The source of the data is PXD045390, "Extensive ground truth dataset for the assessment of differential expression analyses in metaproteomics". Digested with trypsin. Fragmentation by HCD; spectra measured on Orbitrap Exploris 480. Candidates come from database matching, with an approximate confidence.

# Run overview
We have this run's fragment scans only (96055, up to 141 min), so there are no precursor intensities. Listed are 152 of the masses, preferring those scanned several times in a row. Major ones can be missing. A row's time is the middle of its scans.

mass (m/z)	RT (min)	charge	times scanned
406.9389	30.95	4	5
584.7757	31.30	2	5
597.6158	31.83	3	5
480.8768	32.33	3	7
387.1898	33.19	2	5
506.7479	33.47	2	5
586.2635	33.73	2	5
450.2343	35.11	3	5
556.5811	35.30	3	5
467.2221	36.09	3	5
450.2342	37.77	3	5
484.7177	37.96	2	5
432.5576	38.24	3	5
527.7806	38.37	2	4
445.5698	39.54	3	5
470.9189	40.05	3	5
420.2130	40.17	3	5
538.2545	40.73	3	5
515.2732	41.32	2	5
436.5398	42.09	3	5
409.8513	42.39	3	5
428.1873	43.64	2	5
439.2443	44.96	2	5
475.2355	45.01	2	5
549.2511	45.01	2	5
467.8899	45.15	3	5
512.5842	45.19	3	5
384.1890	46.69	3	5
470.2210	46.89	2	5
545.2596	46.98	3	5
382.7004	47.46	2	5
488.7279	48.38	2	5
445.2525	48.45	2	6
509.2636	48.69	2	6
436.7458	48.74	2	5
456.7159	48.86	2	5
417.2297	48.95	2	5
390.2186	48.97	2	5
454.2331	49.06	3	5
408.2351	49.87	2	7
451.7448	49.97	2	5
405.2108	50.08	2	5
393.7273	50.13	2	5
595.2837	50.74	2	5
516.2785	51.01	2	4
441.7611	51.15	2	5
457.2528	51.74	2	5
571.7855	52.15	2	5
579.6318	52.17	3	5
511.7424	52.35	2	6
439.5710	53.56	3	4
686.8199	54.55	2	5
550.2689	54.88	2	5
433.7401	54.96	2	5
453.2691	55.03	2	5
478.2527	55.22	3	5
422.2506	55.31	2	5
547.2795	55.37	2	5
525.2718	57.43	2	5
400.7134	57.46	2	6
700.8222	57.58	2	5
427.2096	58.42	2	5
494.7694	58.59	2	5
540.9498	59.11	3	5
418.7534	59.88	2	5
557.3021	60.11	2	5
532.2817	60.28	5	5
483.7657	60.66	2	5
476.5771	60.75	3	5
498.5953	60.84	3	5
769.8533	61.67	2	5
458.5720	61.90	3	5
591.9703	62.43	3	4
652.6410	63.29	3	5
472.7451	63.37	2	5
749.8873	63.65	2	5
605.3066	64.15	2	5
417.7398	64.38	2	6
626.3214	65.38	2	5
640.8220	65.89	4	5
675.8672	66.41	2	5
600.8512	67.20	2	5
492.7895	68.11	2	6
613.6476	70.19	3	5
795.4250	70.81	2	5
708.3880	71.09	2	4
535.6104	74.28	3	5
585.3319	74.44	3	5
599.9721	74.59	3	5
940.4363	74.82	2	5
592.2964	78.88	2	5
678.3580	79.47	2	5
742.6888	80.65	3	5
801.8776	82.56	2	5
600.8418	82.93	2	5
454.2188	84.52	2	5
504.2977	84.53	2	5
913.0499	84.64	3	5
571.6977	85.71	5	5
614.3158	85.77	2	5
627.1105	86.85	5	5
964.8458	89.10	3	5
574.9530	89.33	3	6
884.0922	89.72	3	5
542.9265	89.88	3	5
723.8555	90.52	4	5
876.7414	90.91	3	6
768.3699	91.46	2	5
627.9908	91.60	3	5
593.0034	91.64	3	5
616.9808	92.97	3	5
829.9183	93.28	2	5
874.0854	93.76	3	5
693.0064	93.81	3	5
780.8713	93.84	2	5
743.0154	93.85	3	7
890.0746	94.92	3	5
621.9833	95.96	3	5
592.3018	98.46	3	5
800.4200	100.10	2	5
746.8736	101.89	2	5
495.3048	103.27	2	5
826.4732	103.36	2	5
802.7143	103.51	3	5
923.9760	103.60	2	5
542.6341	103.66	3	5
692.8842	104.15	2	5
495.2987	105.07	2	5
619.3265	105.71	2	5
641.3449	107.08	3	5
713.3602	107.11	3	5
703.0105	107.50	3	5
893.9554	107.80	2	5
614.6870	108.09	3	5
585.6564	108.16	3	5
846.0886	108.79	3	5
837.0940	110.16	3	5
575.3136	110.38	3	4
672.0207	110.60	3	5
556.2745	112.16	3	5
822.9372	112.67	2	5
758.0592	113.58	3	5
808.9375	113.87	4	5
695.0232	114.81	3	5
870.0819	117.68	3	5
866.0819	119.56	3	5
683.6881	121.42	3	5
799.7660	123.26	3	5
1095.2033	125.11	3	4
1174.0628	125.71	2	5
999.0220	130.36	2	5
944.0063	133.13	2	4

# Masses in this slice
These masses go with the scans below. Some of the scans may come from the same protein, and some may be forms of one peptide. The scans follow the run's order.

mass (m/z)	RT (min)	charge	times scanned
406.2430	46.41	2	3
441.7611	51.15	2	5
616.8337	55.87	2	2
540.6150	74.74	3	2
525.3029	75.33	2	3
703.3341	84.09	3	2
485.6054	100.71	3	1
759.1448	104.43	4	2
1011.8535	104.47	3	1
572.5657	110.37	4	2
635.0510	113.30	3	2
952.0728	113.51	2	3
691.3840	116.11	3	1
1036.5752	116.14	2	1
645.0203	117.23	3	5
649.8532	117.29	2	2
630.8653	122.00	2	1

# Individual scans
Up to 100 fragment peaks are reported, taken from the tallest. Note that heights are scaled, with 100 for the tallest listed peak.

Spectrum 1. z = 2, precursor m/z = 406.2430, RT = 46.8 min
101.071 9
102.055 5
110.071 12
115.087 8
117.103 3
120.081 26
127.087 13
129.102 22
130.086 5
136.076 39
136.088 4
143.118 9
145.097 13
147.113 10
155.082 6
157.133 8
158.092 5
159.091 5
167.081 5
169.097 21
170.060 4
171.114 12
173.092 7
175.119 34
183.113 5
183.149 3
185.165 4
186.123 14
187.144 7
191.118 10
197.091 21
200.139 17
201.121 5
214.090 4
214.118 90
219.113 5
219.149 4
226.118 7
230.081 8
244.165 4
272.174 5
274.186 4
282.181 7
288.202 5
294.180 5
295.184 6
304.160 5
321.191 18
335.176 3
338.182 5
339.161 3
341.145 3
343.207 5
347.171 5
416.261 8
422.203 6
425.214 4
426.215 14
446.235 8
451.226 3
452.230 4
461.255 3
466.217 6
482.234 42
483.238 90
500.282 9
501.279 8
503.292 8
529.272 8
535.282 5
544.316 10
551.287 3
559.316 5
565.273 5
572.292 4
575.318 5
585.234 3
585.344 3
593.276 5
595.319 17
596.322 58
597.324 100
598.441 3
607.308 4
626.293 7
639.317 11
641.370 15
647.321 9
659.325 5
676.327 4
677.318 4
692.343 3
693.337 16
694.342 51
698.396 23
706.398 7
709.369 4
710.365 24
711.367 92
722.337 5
ID: LGPQQLR
Chance of being right: 90%
From: Histidinol dehydrogenase (hisD, Q1MLP6, Rhizobium johnstonii)
Annotation: 175.119 (y1), 288.202 (y2), 416.261 (y3), 544.316 (y4), 641.370 (y5), 321.191 (y5²⁺), 698.396 (y6), 171.114 (b2), 158.092 (y1-NH3), 143.118 (a2), 101.071 (imm Q)

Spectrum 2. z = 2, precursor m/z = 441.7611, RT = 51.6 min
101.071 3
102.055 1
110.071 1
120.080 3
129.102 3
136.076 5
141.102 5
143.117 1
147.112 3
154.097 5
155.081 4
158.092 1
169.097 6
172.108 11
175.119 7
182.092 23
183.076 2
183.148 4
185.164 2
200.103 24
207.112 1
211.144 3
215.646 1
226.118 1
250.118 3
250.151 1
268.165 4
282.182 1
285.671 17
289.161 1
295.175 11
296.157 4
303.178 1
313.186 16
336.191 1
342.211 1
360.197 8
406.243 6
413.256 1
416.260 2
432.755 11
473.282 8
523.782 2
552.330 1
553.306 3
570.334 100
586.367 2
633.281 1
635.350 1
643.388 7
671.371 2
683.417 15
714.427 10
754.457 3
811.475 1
ID: QAIPLANR
Chance of being right: 99%
From: Histidinol dehydrogenase (hisD, Q1MLP6, Rhizobium johnstonii)
Annotation: 175.119 (y1), 289.161 (y2), 360.197 (y3), 473.282 (y4), 570.334 (y5), 285.671 (y5²⁺), 683.417 (y6), 342.211 (y6²⁺), 754.457 (y7), 200.103 (b2), 313.186 (b3), 158.092 (y1-NH3), 553.306 (y5-NH3), 182.092 (b2-H2O), 183.076 (b2-NH3), 295.175 (b3-H2O), 296.157 (b3-NH3), 101.071 (a1), 172.108 (a2), 432.755 (precursor-H2O²⁺), 183.148 (int. IP-CO), 211.144 (int. IP), 282.182 (int. AIP)
Likely co-fragmented peptide: APAGGLIGAR [z=2] - 169.097 (b2), 303.178 (y3), 416.260 (y4), 586.367 (y6), 643.388 (y7), 714.427 (y8), 811.475 (y9)

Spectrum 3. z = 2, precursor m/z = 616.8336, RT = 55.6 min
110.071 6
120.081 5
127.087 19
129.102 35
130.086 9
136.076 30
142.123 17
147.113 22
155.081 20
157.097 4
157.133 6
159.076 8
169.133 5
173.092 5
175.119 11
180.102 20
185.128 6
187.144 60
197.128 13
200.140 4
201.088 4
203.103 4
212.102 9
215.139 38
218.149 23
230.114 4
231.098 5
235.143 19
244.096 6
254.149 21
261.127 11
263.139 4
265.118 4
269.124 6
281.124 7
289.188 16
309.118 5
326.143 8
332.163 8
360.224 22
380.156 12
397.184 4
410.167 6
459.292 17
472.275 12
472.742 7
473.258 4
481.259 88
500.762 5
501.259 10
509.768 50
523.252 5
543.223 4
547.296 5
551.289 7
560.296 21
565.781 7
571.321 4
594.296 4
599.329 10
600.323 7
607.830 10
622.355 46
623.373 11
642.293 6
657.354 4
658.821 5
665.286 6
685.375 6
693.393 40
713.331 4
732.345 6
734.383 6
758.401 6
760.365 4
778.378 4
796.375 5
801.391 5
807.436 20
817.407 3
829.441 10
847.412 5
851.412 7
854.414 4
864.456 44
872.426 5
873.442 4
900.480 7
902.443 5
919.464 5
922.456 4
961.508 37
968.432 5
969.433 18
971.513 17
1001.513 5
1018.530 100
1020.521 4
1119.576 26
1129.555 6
ID: ITGPGNAYVAAAK
Chance of being right: 99%
From: Histidinol dehydrogenase (hisD, Q1MLP6, Rhizobium johnstonii)
Annotation: 147.113 (y1), 218.149 (y2), 289.188 (y3), 360.224 (y4), 459.292 (y5), 622.355 (y6), 693.393 (y7), 807.436 (y8), 864.456 (y9), 961.508 (y10), 481.259 (y10²⁺), 1018.530 (y11), 509.768 (y11²⁺), 1119.576 (y12), 560.296 (y12²⁺), 215.139 (b2), 873.442 (b9), 129.102 (y1-H2O), 130.086 (y1-NH3), 200.140 (y2-H2O), 472.742 (y10-NH3²⁺), 1001.513 (y11-NH3), 501.259 (y11-NH3²⁺), 551.289 (y12-H2O²⁺), 197.128 (b2-H2O), 254.149 (b3-H2O), 523.252 (b6-NH3), 187.144 (a2), 607.830 (precursor-H2O²⁺), 127.087 (int. GP-CO), 155.081 (int. GP), 159.076 (int. TG), 212.102 (int. GPG), 235.143 (int. YV-CO), 263.139 (int. YV), 269.124 (int. PGN), 326.143 (int. GPGN), 136.076 (imm Y)

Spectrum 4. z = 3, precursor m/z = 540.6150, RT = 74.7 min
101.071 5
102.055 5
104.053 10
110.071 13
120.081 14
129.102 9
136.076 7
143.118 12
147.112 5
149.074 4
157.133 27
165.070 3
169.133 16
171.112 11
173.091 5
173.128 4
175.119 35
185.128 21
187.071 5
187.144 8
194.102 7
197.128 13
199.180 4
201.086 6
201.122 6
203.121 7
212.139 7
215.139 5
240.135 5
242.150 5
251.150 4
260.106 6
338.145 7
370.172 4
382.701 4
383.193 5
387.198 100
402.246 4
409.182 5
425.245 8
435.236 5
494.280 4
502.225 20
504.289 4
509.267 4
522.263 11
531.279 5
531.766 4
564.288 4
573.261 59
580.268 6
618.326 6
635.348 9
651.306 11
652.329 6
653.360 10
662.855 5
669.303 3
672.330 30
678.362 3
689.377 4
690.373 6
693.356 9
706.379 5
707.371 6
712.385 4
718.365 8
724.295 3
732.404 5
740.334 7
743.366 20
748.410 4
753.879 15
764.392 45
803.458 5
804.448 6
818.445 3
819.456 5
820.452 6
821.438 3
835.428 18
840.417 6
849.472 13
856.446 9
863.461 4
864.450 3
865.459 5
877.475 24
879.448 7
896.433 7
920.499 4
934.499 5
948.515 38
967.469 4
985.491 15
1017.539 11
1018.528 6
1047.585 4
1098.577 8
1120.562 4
ID: IAAEHLELAVADPDR
Chance of being right: 99%
From: Histidinol dehydrogenase (hisD, Q1MLP6, Rhizobium johnstonii)
Annotation: 175.119 (y1), 387.198 (y3), 194.102 (y3²⁺), 502.225 (y4), 573.261 (y5), 672.330 (y6), 743.366 (y7), 856.446 (y8), 985.491 (y9), 1098.577 (y10), 618.326 (y11²⁺), 718.365 (y13²⁺), 753.879 (y14²⁺), 185.128 (b2), 522.263 (b5), 635.348 (b6), 764.392 (b7), 382.701 (b7²⁺), 877.475 (b8), 948.515 (b9), 1047.585 (b10), 370.172 (y3-NH3), 157.133 (a2), 143.118 (int. AV-CO), 171.112 (int. AV), 173.091 (int. AE-CO), 187.071 (int. AD), 201.086 (int. AE), 242.150 (int. AVA), 251.150 (int. HL), 338.145 (int. AEH), 383.193 (int. VADP), 409.182 (int. AAEH), 102.055 (imm E), 110.071 (imm H)

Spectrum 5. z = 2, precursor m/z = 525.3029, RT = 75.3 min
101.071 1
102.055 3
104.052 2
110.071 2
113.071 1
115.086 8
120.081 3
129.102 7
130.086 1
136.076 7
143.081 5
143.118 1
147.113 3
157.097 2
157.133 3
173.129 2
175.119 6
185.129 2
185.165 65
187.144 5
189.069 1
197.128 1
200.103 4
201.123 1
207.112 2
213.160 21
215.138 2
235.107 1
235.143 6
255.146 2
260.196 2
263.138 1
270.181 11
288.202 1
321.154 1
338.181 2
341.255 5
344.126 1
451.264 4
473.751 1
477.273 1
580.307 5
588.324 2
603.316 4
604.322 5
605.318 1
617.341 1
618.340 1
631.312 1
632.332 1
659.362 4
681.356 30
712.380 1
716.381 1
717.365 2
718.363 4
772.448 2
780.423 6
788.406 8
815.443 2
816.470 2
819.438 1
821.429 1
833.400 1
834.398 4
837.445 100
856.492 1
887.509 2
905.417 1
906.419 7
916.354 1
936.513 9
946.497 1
ID: LVGVTEIYR
Chance of being right: 99%
From: Histidinol dehydrogenase (hisD, Q1MLP6, Rhizobium johnstonii)
Annotation: 175.119 (y1), 338.181 (y2), 451.264 (y3), 580.307 (y4), 681.356 (y5), 780.423 (y6), 837.445 (y7), 936.513 (y8), 213.160 (b2), 270.181 (b3), 321.154 (y2-NH3), 819.438 (y7-H2O), 185.165 (a2), 129.102 (int. VG-CO), 157.097 (int. VG), 173.129 (int. VT-CO), 201.123 (int. VT), 102.055 (imm E), 136.076 (imm Y)

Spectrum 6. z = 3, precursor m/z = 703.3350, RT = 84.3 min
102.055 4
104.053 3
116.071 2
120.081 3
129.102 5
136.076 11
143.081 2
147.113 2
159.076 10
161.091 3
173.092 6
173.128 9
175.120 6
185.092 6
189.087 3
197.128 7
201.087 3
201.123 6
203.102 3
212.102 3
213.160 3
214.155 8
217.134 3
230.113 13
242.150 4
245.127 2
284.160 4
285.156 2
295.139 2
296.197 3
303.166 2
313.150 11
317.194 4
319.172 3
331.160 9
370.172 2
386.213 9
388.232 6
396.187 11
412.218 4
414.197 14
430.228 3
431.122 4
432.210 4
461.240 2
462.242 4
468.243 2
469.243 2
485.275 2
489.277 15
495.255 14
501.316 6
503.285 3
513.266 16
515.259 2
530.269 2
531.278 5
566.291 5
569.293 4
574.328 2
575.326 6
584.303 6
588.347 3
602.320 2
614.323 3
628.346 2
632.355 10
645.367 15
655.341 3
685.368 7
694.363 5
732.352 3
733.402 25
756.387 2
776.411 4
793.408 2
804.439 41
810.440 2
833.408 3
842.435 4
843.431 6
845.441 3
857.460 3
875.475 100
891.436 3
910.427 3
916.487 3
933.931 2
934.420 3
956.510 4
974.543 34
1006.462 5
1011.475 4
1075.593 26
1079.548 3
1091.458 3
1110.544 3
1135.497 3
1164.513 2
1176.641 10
ID: QLPKDDIYEDDMGVGLGSR
Chance of being right: 90%
From: Histidinol dehydrogenase (hisD, Q1MLP6, Rhizobium johnstonii)
Annotation: 175.120 (y1), 319.172 (y3), 489.277 (y5), 588.347 (y6), 645.367 (y7), 776.411 (y8), 891.436 (y9), 1006.462 (y10), 1135.497 (y11), 933.931 (y17²⁺), 242.150 (b2), 810.440 (b7), 245.127 (y2-NH3), 628.346 (y7-NH3), 793.408 (b7-NH3), 214.155 (a2), 102.055 (imm E), 104.053 (imm M), 136.076 (imm Y)
Likely co-fragmented peptide: TGATTVAATMIAAAR [z=2] - 159.076 (b2), 230.113 (b3), 317.194 (y3), 331.160 (b4), 388.232 (y4), 432.210 (b5), 501.316 (y5), 531.278 (b6), 632.355 (y6), 733.402 (y7), 804.439 (y8), 875.475 (y9), 974.543 (y10), 1075.593 (y11), 1176.641 (y12)

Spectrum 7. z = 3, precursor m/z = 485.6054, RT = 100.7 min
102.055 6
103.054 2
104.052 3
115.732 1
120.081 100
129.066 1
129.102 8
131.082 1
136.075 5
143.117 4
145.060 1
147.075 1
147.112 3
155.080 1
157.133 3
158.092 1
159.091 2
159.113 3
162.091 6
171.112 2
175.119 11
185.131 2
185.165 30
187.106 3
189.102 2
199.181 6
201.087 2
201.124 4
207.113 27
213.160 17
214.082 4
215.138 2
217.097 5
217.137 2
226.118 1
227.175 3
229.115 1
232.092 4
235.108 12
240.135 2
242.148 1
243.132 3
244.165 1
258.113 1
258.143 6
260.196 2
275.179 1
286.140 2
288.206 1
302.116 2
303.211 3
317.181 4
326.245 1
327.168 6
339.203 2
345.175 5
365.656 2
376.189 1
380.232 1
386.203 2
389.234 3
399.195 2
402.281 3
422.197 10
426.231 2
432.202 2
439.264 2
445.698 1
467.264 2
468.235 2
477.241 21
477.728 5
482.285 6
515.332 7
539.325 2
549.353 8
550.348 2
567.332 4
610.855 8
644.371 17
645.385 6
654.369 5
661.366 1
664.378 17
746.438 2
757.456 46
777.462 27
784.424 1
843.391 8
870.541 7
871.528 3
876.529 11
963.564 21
ID: FSSGLSVLDFVKR
Chance of being right: 99%
From: Histidinol dehydrogenase (hisD, Q1MLP6, Rhizobium johnstonii)
Annotation: 175.119 (y1), 303.211 (y2), 402.281 (y3), 549.353 (y4), 275.179 (y4²⁺), 664.378 (y5), 777.462 (y6), 389.234 (y6²⁺), 876.529 (y7), 963.564 (y8), 482.285 (y8²⁺), 567.332 (y10²⁺), 610.855 (y11²⁺), 654.369 (y12²⁺), 235.108 (b2), 158.092 (y1-NH3), 380.232 (y6-H2O²⁺), 217.097 (b2-H2O), 207.113 (a2), 143.117 (int. GL-CO), 145.060 (int. SG), 159.113 (int. SV-CO), 171.112 (int. GL), 185.165 (int. VL-CO), 187.106 (int. SV), 201.124 (int. LS), 213.160 (int. VL), 214.082 (int. SSG-H2O), 232.092 (int. SSG), 240.135 (int. SGL-H2O), 258.143 (int. SGL), 345.175 (int. SSGL), 376.189 (int. LDF), 120.081 (imm F)

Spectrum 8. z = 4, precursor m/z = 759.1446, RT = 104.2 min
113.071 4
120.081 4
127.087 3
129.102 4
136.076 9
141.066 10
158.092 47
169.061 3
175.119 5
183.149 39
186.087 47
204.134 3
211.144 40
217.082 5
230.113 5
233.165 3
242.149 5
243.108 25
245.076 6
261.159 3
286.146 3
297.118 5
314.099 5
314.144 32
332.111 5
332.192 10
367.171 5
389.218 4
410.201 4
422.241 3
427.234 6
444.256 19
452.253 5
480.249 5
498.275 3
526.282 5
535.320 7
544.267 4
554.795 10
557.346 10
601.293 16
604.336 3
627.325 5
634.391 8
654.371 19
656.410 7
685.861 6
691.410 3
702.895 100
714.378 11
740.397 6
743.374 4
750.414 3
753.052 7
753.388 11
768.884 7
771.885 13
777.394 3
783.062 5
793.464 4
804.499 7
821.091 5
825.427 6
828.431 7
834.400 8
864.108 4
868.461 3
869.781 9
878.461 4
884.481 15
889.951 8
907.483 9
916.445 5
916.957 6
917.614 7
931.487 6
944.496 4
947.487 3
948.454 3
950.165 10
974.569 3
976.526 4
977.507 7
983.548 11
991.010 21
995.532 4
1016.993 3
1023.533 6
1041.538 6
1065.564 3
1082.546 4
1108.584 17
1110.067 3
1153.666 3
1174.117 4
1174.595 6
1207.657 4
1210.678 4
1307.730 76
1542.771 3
ID: NAGAIFIGAHTPEVIGDYVGGSNHVLPTAR
Chance of being right: 99%
From: Histidinol dehydrogenase (hisD, Q1MLP6, Rhizobium johnstonii)
Annotation: 175.119 (y1), 444.256 (y4), 557.346 (y5), 656.410 (y6), 793.464 (y7), 332.192 (y9³⁺), 526.282 (y10²⁺), 1108.584 (y11), 554.795 (y11²⁺), 1207.657 (y12), 604.336 (y12²⁺), 685.861 (y13²⁺), 743.374 (y14²⁺), 1542.771 (y15), 771.885 (y15²⁺), 828.431 (y16²⁺), 991.010 (y19²⁺), 1041.538 (y20²⁺), 1110.067 (y21²⁺), 783.062 (y23³⁺), 869.781 (y25³⁺), 907.483 (y26³⁺), 950.165 (y28³⁺), 186.087 (b2), 243.108 (b3), 314.144 (b4), 427.234 (b5), 864.108 (b26³⁺), 976.526 (y9-H2O), 977.507 (y9-NH3), 169.061 (b2-NH3), 297.118 (b4-NH3), 410.201 (b5-NH3), 158.092 (a2), 242.149 (int. GAI), 367.171 (int. GAHT), 389.218 (int. GAIF), 120.081 (imm F), 136.076 (imm Y)

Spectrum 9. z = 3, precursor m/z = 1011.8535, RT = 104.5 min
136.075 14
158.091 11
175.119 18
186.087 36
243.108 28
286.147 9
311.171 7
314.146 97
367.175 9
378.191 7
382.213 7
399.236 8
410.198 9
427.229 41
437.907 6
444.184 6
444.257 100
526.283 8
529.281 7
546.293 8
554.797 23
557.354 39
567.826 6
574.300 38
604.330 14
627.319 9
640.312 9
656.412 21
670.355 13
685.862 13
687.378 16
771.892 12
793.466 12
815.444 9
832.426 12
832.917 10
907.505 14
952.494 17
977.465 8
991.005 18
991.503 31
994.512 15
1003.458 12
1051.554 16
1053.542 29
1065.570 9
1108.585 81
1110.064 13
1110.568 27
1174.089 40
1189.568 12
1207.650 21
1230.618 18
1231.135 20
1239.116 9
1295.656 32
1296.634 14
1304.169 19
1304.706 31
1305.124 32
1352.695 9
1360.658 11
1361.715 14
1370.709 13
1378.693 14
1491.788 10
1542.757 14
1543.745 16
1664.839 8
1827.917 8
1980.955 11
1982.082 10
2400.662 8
The same neutral mass as scan 8, at another charge and at about the same time. The peaks in common include scan 8's y11²⁺, y12, y12²⁺, y13²⁺, y15, y15²⁺, y19²⁺ and y21²⁺.
ID: NAGAIFIGAHTPEVIGDYVGGSNHVLPTAR
Chance of being right: 99%
From: Histidinol dehydrogenase (hisD, Q1MLP6, Rhizobium johnstonii)
Annotation: 175.119 (y1), 444.257 (y4), 656.412 (y6), 793.466 (y7), 907.505 (y8), 1051.554 (y10), 526.283 (y10²⁺), 1108.585 (y11), 554.797 (y11²⁺), 1207.650 (y12), 604.330 (y12²⁺), 1370.709 (y13), 685.862 (y13²⁺), 1542.757 (y15), 771.892 (y15²⁺), 991.005 (y19²⁺), 1110.064 (y21²⁺), 1174.089 (y23²⁺), 1230.618 (y24²⁺), 1304.169 (y25²⁺), 186.087 (b2), 243.108 (b3), 314.146 (b4), 427.229 (b5), 574.300 (b6), 687.378 (b7), 815.444 (b9), 952.494 (b10), 1053.542 (b11), 1378.693 (b14), 1491.788 (b15), 832.426 (b17²⁺), 1189.568 (b24²⁺), 1239.116 (b25²⁺), 1295.656 (b26²⁺), 546.293 (y11-NH3²⁺), 1352.695 (y13-H2O), 410.198 (b5-NH3), 670.355 (b7-NH3), 158.091 (a2), 399.236 (a5), 367.175 (int. GAHT), 136.075 (imm Y), 991.503 (y19²⁺+i), 1110.568 (y21²⁺+i)

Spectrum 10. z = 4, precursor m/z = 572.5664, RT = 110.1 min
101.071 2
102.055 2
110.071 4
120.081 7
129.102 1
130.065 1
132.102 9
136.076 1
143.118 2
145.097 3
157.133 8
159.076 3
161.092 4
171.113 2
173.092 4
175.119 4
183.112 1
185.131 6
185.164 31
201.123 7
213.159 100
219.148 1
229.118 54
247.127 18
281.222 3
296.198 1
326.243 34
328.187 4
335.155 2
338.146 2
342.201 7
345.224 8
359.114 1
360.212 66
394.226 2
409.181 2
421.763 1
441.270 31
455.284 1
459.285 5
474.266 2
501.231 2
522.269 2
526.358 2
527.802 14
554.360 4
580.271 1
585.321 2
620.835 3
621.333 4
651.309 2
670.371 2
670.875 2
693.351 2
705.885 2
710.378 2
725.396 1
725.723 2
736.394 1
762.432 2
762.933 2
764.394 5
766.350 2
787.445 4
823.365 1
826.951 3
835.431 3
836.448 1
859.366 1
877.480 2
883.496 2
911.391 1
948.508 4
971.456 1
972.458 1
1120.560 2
Compared with scan 4, the neutral mass is about 667.41 Da heavier. The peaks in common include that scan's b2, b5, b7, b8, b9 and y1. Moved by the same mass, divided by the ion's charge: that scan's y3²⁺ to 527.802 (y9²⁺ here).
ID: IAAEHLELAVADPDRLLDGIR
Chance of being right: 90%
From: Histidinol dehydrogenase (hisD, Q1MLP6, Rhizobium johnstonii)
Annotation: 175.119 (y1), 345.224 (y3), 421.763 (y7²⁺), 527.802 (y9²⁺), 585.321 (y10²⁺), 620.835 (y11²⁺), 670.371 (y12²⁺), 705.885 (y13²⁺), 762.432 (y14²⁺), 826.951 (y15²⁺), 883.496 (y16²⁺), 725.396 (y20³⁺), 185.131 (b2), 522.269 (b5), 764.394 (b7), 877.480 (b8), 948.508 (b9), 157.133 (a2), 736.394 (a7), 102.055 (imm E), 110.071 (imm H), 621.333 (y11²⁺+i), 670.875 (y12²⁺+i), 762.933 (y14²⁺+i)

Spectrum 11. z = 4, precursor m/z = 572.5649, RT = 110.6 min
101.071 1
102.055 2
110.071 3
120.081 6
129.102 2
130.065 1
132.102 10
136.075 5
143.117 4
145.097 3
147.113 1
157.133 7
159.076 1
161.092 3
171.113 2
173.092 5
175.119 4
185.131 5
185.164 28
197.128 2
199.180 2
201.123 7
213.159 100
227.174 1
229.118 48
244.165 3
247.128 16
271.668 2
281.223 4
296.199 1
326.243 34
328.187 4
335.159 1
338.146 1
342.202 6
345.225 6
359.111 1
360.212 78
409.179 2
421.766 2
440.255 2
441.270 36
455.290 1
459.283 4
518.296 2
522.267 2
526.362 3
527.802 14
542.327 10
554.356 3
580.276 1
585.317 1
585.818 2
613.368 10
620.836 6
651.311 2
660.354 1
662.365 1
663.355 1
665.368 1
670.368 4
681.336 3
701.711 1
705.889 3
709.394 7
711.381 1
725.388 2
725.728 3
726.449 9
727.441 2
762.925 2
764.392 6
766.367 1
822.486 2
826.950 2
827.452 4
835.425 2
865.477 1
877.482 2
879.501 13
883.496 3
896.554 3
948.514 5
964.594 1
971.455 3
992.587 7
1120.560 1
The same precursor as scan 10 and at about the same time. Shared peaks include that scan's y9²⁺, y10²⁺, y11²⁺, y12²⁺, y13²⁺, y15²⁺, y16²⁺ and y20³⁺.
ID: IAAEHLELAVADPDRLLDGIR
Chance of being right: 90%
From: Histidinol dehydrogenase (hisD, Q1MLP6, Rhizobium johnstonii)
Annotation: 175.119 (y1), 345.225 (y3), 421.766 (y7²⁺), 527.802 (y9²⁺), 585.317 (y10²⁺), 620.836 (y11²⁺), 670.368 (y12²⁺), 705.889 (y13²⁺), 826.950 (y15²⁺), 883.496 (y16²⁺), 701.711 (y19³⁺), 725.388 (y20³⁺), 185.131 (b2), 522.267 (b5), 764.392 (b7), 877.482 (b8), 948.514 (b9), 157.133 (a2), 102.055 (imm E), 110.071 (imm H), 585.818 (y10²⁺+i), 725.728 (y20³⁺+i), 827.452 (y15²⁺+i)
Likely co-fragmented peptide: RPDLVAGLGLIAPAGLGK [z=3] - 147.113 (y1), 542.327 (y6), 613.368 (y7), 709.394 (b7), 726.449 (y8), 822.486 (b8), 879.501 (b9), 896.554 (y10), 992.587 (b10)

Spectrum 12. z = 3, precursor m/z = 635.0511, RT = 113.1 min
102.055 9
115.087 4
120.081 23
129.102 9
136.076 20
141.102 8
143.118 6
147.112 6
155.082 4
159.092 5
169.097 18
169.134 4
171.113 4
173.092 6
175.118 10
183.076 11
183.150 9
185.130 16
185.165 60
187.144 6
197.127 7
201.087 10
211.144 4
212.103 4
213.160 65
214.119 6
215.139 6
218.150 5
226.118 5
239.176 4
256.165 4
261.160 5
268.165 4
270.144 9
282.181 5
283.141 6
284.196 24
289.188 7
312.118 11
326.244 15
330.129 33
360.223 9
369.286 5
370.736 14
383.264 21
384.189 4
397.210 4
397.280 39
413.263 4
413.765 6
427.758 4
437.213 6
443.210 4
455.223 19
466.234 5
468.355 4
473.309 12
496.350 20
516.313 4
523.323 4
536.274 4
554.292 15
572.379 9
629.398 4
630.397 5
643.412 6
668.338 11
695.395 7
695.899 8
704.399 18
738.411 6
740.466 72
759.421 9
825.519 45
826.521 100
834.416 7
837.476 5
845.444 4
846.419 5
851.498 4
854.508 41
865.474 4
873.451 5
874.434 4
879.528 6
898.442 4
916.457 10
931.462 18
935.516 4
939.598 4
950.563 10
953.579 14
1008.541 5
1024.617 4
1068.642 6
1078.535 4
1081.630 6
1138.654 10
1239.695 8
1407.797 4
ID: IVIAVPATGGAVNPAVLAAAK
Chance of being right: 99%
From: Histidinol dehydrogenase (hisD, Q1MLP6, Rhizobium johnstonii)
Annotation: 147.112 (y1), 218.150 (y2), 289.188 (y3), 360.223 (y4), 473.309 (y5), 572.379 (y6), 643.412 (y7), 740.466 (y8), 370.736 (y8²⁺), 854.508 (y9), 427.758 (y9²⁺), 953.579 (y10), 1024.617 (y11), 1081.630 (y12), 1138.654 (y13), 1239.695 (y14), 1407.797 (y16), 704.399 (y16²⁺), 213.160 (b2), 326.244 (b3), 397.280 (b4), 496.350 (b5), 879.528 (b10), 950.563 (b11), 129.102 (y1-H2O), 837.476 (y9-NH3), 695.395 (y16-H2O²⁺), 185.165 (a2), 369.286 (a4), 468.355 (a5), 141.102 (int. PA-CO), 143.118 (int. AV-CO), 155.082 (int. AT-H2O), 169.097 (int. PA), 169.134 (int. VP-CO), 171.113 (int. AV), 173.092 (int. AT), 185.130 (int. IA), 197.127 (int. VP), 212.103 (int. NP), 214.119 (int. VN), 256.165 (int. LAA), 268.165 (int. AVP), 270.144 (int. PAT), 283.141 (int. NPA), 284.196 (int. VIA), 383.264 (int. VIAV), 384.189 (int. PATGG), 455.223 (int. PATGGA), 523.323 (int. PAVLAA), 695.899 (y16-H2O²⁺+i)
Likely co-fragmented peptide: EAEIPVILLDR [z=2] - 175.118 (y1), 201.087 (b2), 330.129 (b3), 443.210 (b4), 516.313 (y4), 629.398 (y5), 825.519 (y7)

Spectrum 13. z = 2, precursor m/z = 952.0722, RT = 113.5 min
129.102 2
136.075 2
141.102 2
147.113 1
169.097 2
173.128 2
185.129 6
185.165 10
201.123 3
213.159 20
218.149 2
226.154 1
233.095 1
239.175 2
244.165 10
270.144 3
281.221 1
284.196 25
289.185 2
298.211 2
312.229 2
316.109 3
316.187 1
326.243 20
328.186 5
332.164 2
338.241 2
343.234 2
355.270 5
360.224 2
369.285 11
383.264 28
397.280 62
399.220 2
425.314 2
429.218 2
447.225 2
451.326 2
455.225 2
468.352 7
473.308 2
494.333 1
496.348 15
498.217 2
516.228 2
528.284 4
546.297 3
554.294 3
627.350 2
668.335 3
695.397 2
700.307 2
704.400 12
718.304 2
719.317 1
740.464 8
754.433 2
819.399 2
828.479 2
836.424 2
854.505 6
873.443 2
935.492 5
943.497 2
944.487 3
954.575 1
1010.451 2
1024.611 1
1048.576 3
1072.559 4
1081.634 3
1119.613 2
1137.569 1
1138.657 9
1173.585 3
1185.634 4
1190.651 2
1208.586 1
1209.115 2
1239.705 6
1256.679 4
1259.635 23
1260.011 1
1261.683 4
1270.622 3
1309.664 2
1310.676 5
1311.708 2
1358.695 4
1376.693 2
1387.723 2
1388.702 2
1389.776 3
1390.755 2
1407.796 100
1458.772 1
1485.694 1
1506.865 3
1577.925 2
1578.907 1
The same neutral mass as scan 12, at another charge and at about the same time. The peaks in common include scan 12's y8, y9, y11, y12, y13, y14, y16 and y16²⁺.
ID: IVIAVPATGGAVNPAVLAAAK
Chance of being right: 99%
From: Histidinol dehydrogenase (hisD, Q1MLP6, Rhizobium johnstonii)
Annotation: 147.113 (y1), 218.149 (y2), 289.185 (y3), 360.224 (y4), 473.308 (y5), 740.464 (y8), 854.505 (y9), 1024.611 (y11), 1081.634 (y12), 1138.657 (y13), 1239.705 (y14), 1407.796 (y16), 704.400 (y16²⁺), 1506.865 (y17), 213.159 (b2), 326.243 (b3), 397.280 (b4), 496.348 (b5), 129.102 (y1-H2O), 201.123 (y2-NH3), 1389.776 (y16-H2O), 1390.755 (y16-NH3), 695.397 (y16-H2O²⁺), 185.165 (a2), 369.285 (a4), 468.352 (a5), 141.102 (int. PA-CO), 169.097 (int. PA), 185.129 (int. IA), 270.144 (int. PAT), 284.196 (int. VIA), 383.264 (int. VIAV), 455.225 (int. PATGGA)
Likely co-fragmented peptide: SLDEAMALEDGDVTLVPK [z=2] - 244.165 (y2), 343.234 (y3), 516.228 (b5), 718.304 (b7), 828.479 (y8), 1185.634 (y11)

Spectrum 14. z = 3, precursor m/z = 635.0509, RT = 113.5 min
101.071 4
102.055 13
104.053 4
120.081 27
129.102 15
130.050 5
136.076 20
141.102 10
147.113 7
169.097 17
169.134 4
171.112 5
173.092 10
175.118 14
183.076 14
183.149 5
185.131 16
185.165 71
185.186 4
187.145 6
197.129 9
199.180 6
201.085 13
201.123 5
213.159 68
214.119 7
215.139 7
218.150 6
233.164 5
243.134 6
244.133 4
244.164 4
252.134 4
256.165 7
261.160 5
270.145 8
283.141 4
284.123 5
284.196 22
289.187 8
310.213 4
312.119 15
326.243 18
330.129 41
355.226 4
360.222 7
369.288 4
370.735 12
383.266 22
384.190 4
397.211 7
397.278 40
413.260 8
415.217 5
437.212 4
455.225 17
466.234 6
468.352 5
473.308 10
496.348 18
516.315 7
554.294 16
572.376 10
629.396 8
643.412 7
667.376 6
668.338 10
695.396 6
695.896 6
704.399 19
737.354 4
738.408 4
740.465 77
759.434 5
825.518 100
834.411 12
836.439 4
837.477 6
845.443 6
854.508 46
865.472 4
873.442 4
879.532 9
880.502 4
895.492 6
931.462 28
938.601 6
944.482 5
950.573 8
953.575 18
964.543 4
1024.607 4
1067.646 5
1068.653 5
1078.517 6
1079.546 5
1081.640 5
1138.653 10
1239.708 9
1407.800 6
The same precursor as scan 12 and at about the same time. The peaks in common include that scan's y9, y10, y11, y12, y13, y14, y16 and y16²⁺.
ID: IVIAVPATGGAVNPAVLAAAK
Chance of being right: 99%
From: Histidinol dehydrogenase (hisD, Q1MLP6, Rhizobium johnstonii)
Annotation: 147.113 (y1), 218.150 (y2), 289.187 (y3), 360.222 (y4), 473.308 (y5), 572.376 (y6), 643.412 (y7), 740.465 (y8), 370.735 (y8²⁺), 854.508 (y9), 953.575 (y10), 1024.607 (y11), 1081.640 (y12), 1138.653 (y13), 1239.708 (y14), 1407.800 (y16), 704.399 (y16²⁺), 213.159 (b2), 326.243 (b3), 397.278 (b4), 496.348 (b5), 879.532 (b10), 950.573 (b11), 129.102 (y1-H2O), 201.123 (y2-NH3), 837.477 (y9-NH3), 695.396 (y16-H2O²⁺), 695.896 (y16-NH3²⁺), 185.165 (a2), 369.288 (a4), 468.352 (a5), 141.102 (int. PA-CO), 169.097 (int. PA), 169.134 (int. VP-CO), 171.112 (int. AV), 173.092 (int. AT), 197.129 (int. VP), 214.119 (int. VN), 252.134 (int. PAT-H2O), 256.165 (int. LAA), 270.145 (int. PAT), 283.141 (int. NPA), 284.196 (int. VIA), 383.266 (int. VIAV), 384.190 (int. PATGG), 455.225 (int. PATGGA)
Likely co-fragmented peptide: EAEIPVILLDR [z=2] - 175.118 (y1), 201.085 (b2), 330.129 (b3), 516.315 (y4), 629.396 (y5), 825.518 (y7), 938.601 (y8), 1067.646 (y9)

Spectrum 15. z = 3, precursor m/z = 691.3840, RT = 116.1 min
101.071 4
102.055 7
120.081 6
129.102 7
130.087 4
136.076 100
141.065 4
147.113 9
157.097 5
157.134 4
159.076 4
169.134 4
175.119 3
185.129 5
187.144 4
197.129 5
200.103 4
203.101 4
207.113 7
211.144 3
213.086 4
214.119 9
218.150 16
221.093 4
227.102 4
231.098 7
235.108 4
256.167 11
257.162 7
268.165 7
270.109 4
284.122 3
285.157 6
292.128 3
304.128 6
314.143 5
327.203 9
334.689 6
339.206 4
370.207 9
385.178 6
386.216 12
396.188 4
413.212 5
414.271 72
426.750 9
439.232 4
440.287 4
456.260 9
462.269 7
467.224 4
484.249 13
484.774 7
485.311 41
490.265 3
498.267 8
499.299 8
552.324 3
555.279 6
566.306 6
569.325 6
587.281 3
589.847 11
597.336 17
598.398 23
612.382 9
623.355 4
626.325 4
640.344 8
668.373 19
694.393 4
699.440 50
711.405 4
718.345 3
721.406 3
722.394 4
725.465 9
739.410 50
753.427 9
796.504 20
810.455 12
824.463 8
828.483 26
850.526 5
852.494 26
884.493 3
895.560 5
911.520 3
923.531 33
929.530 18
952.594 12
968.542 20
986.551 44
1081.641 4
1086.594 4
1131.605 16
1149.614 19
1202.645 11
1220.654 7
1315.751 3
ID: VGGAQAIAALAYGTETIAPVAK
Chance of being right: 99%
From: Histidinol dehydrogenase (hisD, Q1MLP6, Rhizobium johnstonii)
Annotation: 147.113 (y1), 218.150 (y2), 414.271 (y4), 485.311 (y5), 598.398 (y6), 699.440 (y7), 828.483 (y8), 929.530 (y9), 986.551 (y10), 1149.614 (y11), 1220.654 (y12), 157.097 (b2), 214.119 (b3), 285.157 (b4), 413.212 (b5), 484.249 (b6), 597.336 (b7), 668.373 (b8), 739.410 (b9), 852.494 (b10), 923.531 (b11), 1086.594 (b12), 130.087 (y1-NH3), 911.520 (y9-H2O), 456.260 (y9-H2O²⁺), 968.542 (y10-H2O), 484.774 (y10-H2O²⁺), 1131.605 (y11-H2O), 566.306 (y11-H2O²⁺), 1202.645 (y12-H2O), 396.188 (b5-NH3), 467.224 (b6-NH3), 721.406 (b9-H2O), 129.102 (a2), 257.162 (a4), 141.065 (int. GT-H2O), 157.134 (int. AI-CO), 159.076 (int. GT), 169.134 (int. PV-CO), 185.129 (int. AI), 197.129 (int. PV), 200.103 (int. AQ), 203.101 (int. TE-CO), 207.113 (int. AY-CO), 213.086 (int. TE-H2O), 221.093 (int. YG), 231.098 (int. TE), 235.108 (int. AY), 256.167 (int. AIA), 268.165 (int. APV), 292.128 (int. AYG), 314.143 (int. GGAQ), 327.203 (int. AIAA), 101.071 (imm Q), 102.055 (imm E), 136.076 (imm Y)
Likely co-fragmented peptide: FGPEGVALLLGPGR [z=2] - 175.119 (y1), 386.216 (y4), 499.299 (y5), 587.281 (b6), 612.382 (y6), 725.465 (y7), 796.504 (y8), 884.493 (b9), 952.594 (y10), 1081.641 (y11)

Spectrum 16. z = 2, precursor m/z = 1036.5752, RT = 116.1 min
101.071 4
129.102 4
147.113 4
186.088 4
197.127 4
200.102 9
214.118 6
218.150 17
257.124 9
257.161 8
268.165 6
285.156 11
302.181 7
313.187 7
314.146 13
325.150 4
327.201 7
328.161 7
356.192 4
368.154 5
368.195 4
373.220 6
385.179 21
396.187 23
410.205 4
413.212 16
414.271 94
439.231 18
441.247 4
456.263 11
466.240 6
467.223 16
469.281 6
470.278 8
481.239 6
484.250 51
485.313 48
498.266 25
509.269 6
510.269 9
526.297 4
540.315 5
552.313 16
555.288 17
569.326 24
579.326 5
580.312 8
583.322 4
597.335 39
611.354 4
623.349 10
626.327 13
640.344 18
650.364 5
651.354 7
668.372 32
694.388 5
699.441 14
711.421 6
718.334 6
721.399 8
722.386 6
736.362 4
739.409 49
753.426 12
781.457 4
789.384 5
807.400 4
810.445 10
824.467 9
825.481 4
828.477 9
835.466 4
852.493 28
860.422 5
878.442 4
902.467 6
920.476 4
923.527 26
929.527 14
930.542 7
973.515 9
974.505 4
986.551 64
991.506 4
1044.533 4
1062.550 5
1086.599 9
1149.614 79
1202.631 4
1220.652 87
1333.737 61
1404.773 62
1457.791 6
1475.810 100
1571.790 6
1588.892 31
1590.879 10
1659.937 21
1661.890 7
Same neutral mass as scan 15, in a different charge state and at about the same time. Recurring here: scan 15's y2, y4, y7, y8, y9, y10, y11 and y12.
ID: VGGAQAIAALAYGTETIAPVAK
Chance of being right: 99%
From: Histidinol dehydrogenase (hisD, Q1MLP6, Rhizobium johnstonii)
Annotation: 147.113 (y1), 218.150 (y2), 414.271 (y4), 699.441 (y7), 828.477 (y8), 929.527 (y9), 986.551 (y10), 1149.614 (y11), 1220.652 (y12), 1333.737 (y13), 1404.773 (y14), 1475.810 (y15), 1588.892 (y16), 1659.937 (y17), 214.118 (b3), 285.156 (b4), 413.212 (b5), 484.250 (b6), 597.335 (b7), 668.372 (b8), 739.409 (b9), 852.493 (b10), 923.527 (b11), 1086.599 (b12), 1202.631 (y12-H2O), 1457.791 (y15-H2O), 396.187 (b5-NH3), 466.240 (b6-H2O), 467.223 (b6-NH3), 579.326 (b7-H2O), 580.312 (b7-NH3), 650.364 (b8-H2O), 721.399 (b9-H2O), 722.386 (b9-NH3), 835.466 (b10-NH3), 129.102 (a2), 257.161 (a4), 186.088 (int. GGA), 197.127 (int. PV), 200.102 (int. AQ), 257.124 (int. GAQ), 268.165 (int. APV), 313.187 (int. QAI), 314.146 (int. GGAQ), 327.201 (int. AIAA), 328.161 (int. GAQA), 101.071 (imm Q)

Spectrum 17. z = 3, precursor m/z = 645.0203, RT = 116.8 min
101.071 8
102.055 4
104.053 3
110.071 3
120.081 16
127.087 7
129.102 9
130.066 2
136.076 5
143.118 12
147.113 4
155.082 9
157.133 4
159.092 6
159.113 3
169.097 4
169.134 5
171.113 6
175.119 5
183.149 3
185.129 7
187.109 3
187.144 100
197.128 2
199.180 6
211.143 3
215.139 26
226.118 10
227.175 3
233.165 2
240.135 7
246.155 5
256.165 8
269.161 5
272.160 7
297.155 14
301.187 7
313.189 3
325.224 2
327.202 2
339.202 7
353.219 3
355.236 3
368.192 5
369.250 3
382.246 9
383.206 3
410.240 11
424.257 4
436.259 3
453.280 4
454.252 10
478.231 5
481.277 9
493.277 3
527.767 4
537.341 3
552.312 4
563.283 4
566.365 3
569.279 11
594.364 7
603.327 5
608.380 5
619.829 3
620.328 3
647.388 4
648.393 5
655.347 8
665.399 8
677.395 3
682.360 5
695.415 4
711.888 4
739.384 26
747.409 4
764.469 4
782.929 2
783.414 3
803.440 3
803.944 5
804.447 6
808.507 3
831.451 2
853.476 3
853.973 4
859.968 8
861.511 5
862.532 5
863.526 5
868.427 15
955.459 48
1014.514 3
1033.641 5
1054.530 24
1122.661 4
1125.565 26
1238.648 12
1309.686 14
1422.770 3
ID: TLGPAAIALAVSEGLDAHAR
Chance of being right: 99%
From: Histidinol dehydrogenase (hisD, Q1MLP6, Rhizobium johnstonii)
Annotation: 175.119 (y1), 246.155 (y2), 454.252 (y4), 569.279 (y5), 682.360 (y6), 739.384 (y7), 868.427 (y8), 955.459 (y9), 478.231 (y9²⁺), 1054.530 (y10), 527.767 (y10²⁺), 1125.565 (y11), 563.283 (y11²⁺), 1238.648 (y12), 619.829 (y12²⁺), 1309.686 (y13), 655.347 (y13²⁺), 1422.770 (y14), 711.888 (y14²⁺), 747.409 (y15²⁺), 782.929 (y16²⁺), 831.451 (y17²⁺), 859.968 (y18²⁺), 215.139 (b2), 272.160 (b3), 695.415 (b8), 197.128 (b2-H2O), 493.277 (b6-H2O), 677.395 (b8-H2O), 861.511 (b10-H2O), 187.144 (a2), 127.087 (int. GP-CO), 143.118 (int. LG-CO), 155.082 (int. GP), 157.133 (int. AI-CO), 159.113 (int. VS-CO), 169.097 (int. PA), 171.113 (int. LG), 185.129 (int. AI), 187.109 (int. VS), 226.118 (int. GPA), 240.135 (int. PAA), 256.165 (int. AAI), 297.155 (int. GPAA), 327.202 (int. AAIA), 339.202 (int. LGPA), 353.219 (int. PAAI), 355.236 (int. ALAV), 369.250 (int. AIAL), 424.257 (int. PAAIA), 537.341 (int. PAAIAL), 102.055 (imm E), 110.071 (imm H), 620.328 (y12²⁺+i)

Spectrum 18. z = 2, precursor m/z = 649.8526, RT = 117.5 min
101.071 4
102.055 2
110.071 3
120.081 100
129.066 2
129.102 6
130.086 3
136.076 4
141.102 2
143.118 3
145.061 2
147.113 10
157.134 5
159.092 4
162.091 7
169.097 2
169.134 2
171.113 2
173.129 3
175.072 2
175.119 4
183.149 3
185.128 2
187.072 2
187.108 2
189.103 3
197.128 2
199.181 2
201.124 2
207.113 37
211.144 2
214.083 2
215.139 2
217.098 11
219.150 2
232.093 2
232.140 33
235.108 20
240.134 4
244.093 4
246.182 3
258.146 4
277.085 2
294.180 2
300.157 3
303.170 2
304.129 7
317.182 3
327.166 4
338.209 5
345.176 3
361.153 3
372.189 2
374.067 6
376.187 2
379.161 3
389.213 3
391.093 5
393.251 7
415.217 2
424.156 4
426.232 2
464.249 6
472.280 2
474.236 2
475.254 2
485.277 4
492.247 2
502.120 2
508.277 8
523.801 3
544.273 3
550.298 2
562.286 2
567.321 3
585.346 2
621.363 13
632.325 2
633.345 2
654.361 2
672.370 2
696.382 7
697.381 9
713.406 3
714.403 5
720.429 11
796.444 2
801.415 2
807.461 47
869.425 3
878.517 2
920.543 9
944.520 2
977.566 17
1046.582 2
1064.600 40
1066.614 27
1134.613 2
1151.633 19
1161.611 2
Compared with scan 7, this peptide measures about 156.10 Da lighter. Recurring here: scan 7's b2. Moved by the same mass: that scan's y2 to 147.113 (y1 here), y3 to 246.182 (y2 here), y4 to 393.251 (y3 here), y5 to 508.277 (y4 here), y6 to 621.363 (y5 here).
ID: FSSGLSVLDFVK
Chance of being right: 99%
From: Histidinol dehydrogenase (hisD, Q1MLP6, Rhizobium johnstonii)
Annotation: 147.113 (y1), 246.182 (y2), 393.251 (y3), 508.277 (y4), 621.363 (y5), 720.429 (y6), 807.461 (y7), 920.543 (y8), 977.566 (y9), 1064.600 (y10), 1151.633 (y11), 235.108 (b2), 379.161 (b4), 492.247 (b5), 129.102 (y1-H2O), 130.086 (y1-NH3), 1046.582 (y10-H2O), 523.801 (y10-H2O²⁺), 1134.613 (y11-NH3), 217.098 (b2-H2O), 304.129 (b3-H2O), 361.153 (b4-H2O), 474.236 (b5-H2O), 207.113 (a2), 464.249 (a5), 143.118 (int. GL-CO), 145.061 (int. SG), 169.097 (int. SV-H2O), 171.113 (int. GL), 173.129 (int. LS-CO), 175.072 (int. SS), 187.108 (int. SV), 201.124 (int. LS), 214.083 (int. SSG-H2O), 232.093 (int. SSG), 240.134 (int. SGL-H2O), 258.146 (int. SGL), 345.176 (int. SSGL), 376.187 (int. LDF), 415.217 (int. SVLD), 475.254 (int. VLDF), 120.081 (imm F)

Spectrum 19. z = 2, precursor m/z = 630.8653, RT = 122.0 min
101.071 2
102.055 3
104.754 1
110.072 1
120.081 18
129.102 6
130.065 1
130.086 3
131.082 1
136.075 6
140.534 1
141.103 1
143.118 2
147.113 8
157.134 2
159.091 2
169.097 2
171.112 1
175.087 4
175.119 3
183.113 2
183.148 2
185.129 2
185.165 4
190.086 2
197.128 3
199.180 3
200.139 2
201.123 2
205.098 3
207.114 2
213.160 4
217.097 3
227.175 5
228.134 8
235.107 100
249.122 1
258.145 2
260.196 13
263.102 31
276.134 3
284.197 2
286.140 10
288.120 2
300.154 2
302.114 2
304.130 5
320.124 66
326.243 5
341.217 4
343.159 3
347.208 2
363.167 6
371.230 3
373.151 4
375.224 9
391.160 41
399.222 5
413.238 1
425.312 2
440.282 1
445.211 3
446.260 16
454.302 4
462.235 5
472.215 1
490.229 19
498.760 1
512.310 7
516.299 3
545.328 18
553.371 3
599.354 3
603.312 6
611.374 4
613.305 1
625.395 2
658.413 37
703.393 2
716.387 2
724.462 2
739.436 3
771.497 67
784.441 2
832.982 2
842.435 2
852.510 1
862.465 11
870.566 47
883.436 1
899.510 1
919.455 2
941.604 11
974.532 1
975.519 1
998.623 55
ID: DFGAVILVADLK
Chance of being right: 99%
From: Histidinol dehydrogenase (hisD, Q1MLP6, Rhizobium johnstonii)
Annotation: 147.113 (y1), 260.196 (y2), 375.224 (y3), 446.260 (y4), 545.328 (y5), 658.413 (y6), 771.497 (y7), 870.566 (y8), 941.604 (y9), 998.623 (y10), 263.102 (b2), 320.124 (b3), 391.160 (b4), 490.229 (b5), 603.312 (b6), 129.102 (y1-H2O), 130.086 (y1-NH3), 302.114 (b3-H2O), 373.151 (b4-H2O), 472.215 (b5-H2O), 235.107 (a2), 363.167 (a4), 462.235 (a5), 143.118 (int. AV-CO), 171.112 (int. AV), 185.165 (int. VI-CO), 199.180 (int. IL-CO), 205.098 (int. FG), 213.160 (int. VI), 227.175 (int. IL), 228.134 (int. GAV), 276.134 (int. FGA), 284.197 (int. AVI), 286.140 (int. VAD), 300.154 (int. ADL), 326.243 (int. VIL), 341.217 (int. GAVI), 399.222 (int. LVAD), 425.312 (int. VILV), 120.081 (imm F)

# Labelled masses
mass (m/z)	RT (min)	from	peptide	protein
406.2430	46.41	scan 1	LGPQQLR	hisD
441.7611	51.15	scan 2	QAIPLANR	hisD
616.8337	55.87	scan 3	ITGPGNAYVAAAK	hisD
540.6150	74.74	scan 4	IAAEHLELAVADPDR	hisD
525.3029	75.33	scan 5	LVGVTEIYR	hisD
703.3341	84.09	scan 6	QLPKDDIYEDDMGVGLGSR	hisD
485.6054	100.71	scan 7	FSSGLSVLDFVKR	hisD
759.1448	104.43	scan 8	NAGAIFIGAHTPEVIGDYVGGSNHVLPTAR	hisD
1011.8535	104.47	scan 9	NAGAIFIGAHTPEVIGDYVGGSNHVLPTAR	hisD
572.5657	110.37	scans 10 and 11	IAAEHLELAVADPDRLLDGIR	hisD
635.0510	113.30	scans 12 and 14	IVIAVPATGGAVNPAVLAAAK	hisD
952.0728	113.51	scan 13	IVIAVPATGGAVNPAVLAAAK	hisD
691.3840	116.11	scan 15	VGGAQAIAALAYGTETIAPVAK	hisD
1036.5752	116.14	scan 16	VGGAQAIAALAYGTETIAPVAK	hisD
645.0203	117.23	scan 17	TLGPAAIALAVSEGLDAHAR	hisD
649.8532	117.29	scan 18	FSSGLSVLDFVK	hisD
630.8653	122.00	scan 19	DFGAVILVADLK	hisD

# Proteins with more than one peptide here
- Scans 1, 2, 3, 4, 5, 6, 7, 8, 9, 10, 11, 12, 13, 14, 15, 16, 17, 18 and 19: 14 peptides of Histidinol dehydrogenase (hisD, Q1MLP6, Rhizobium johnstonii). These scans cover residues 102-120, 157-221, 304-374, 378-390 and 396-422 of its 432 residues.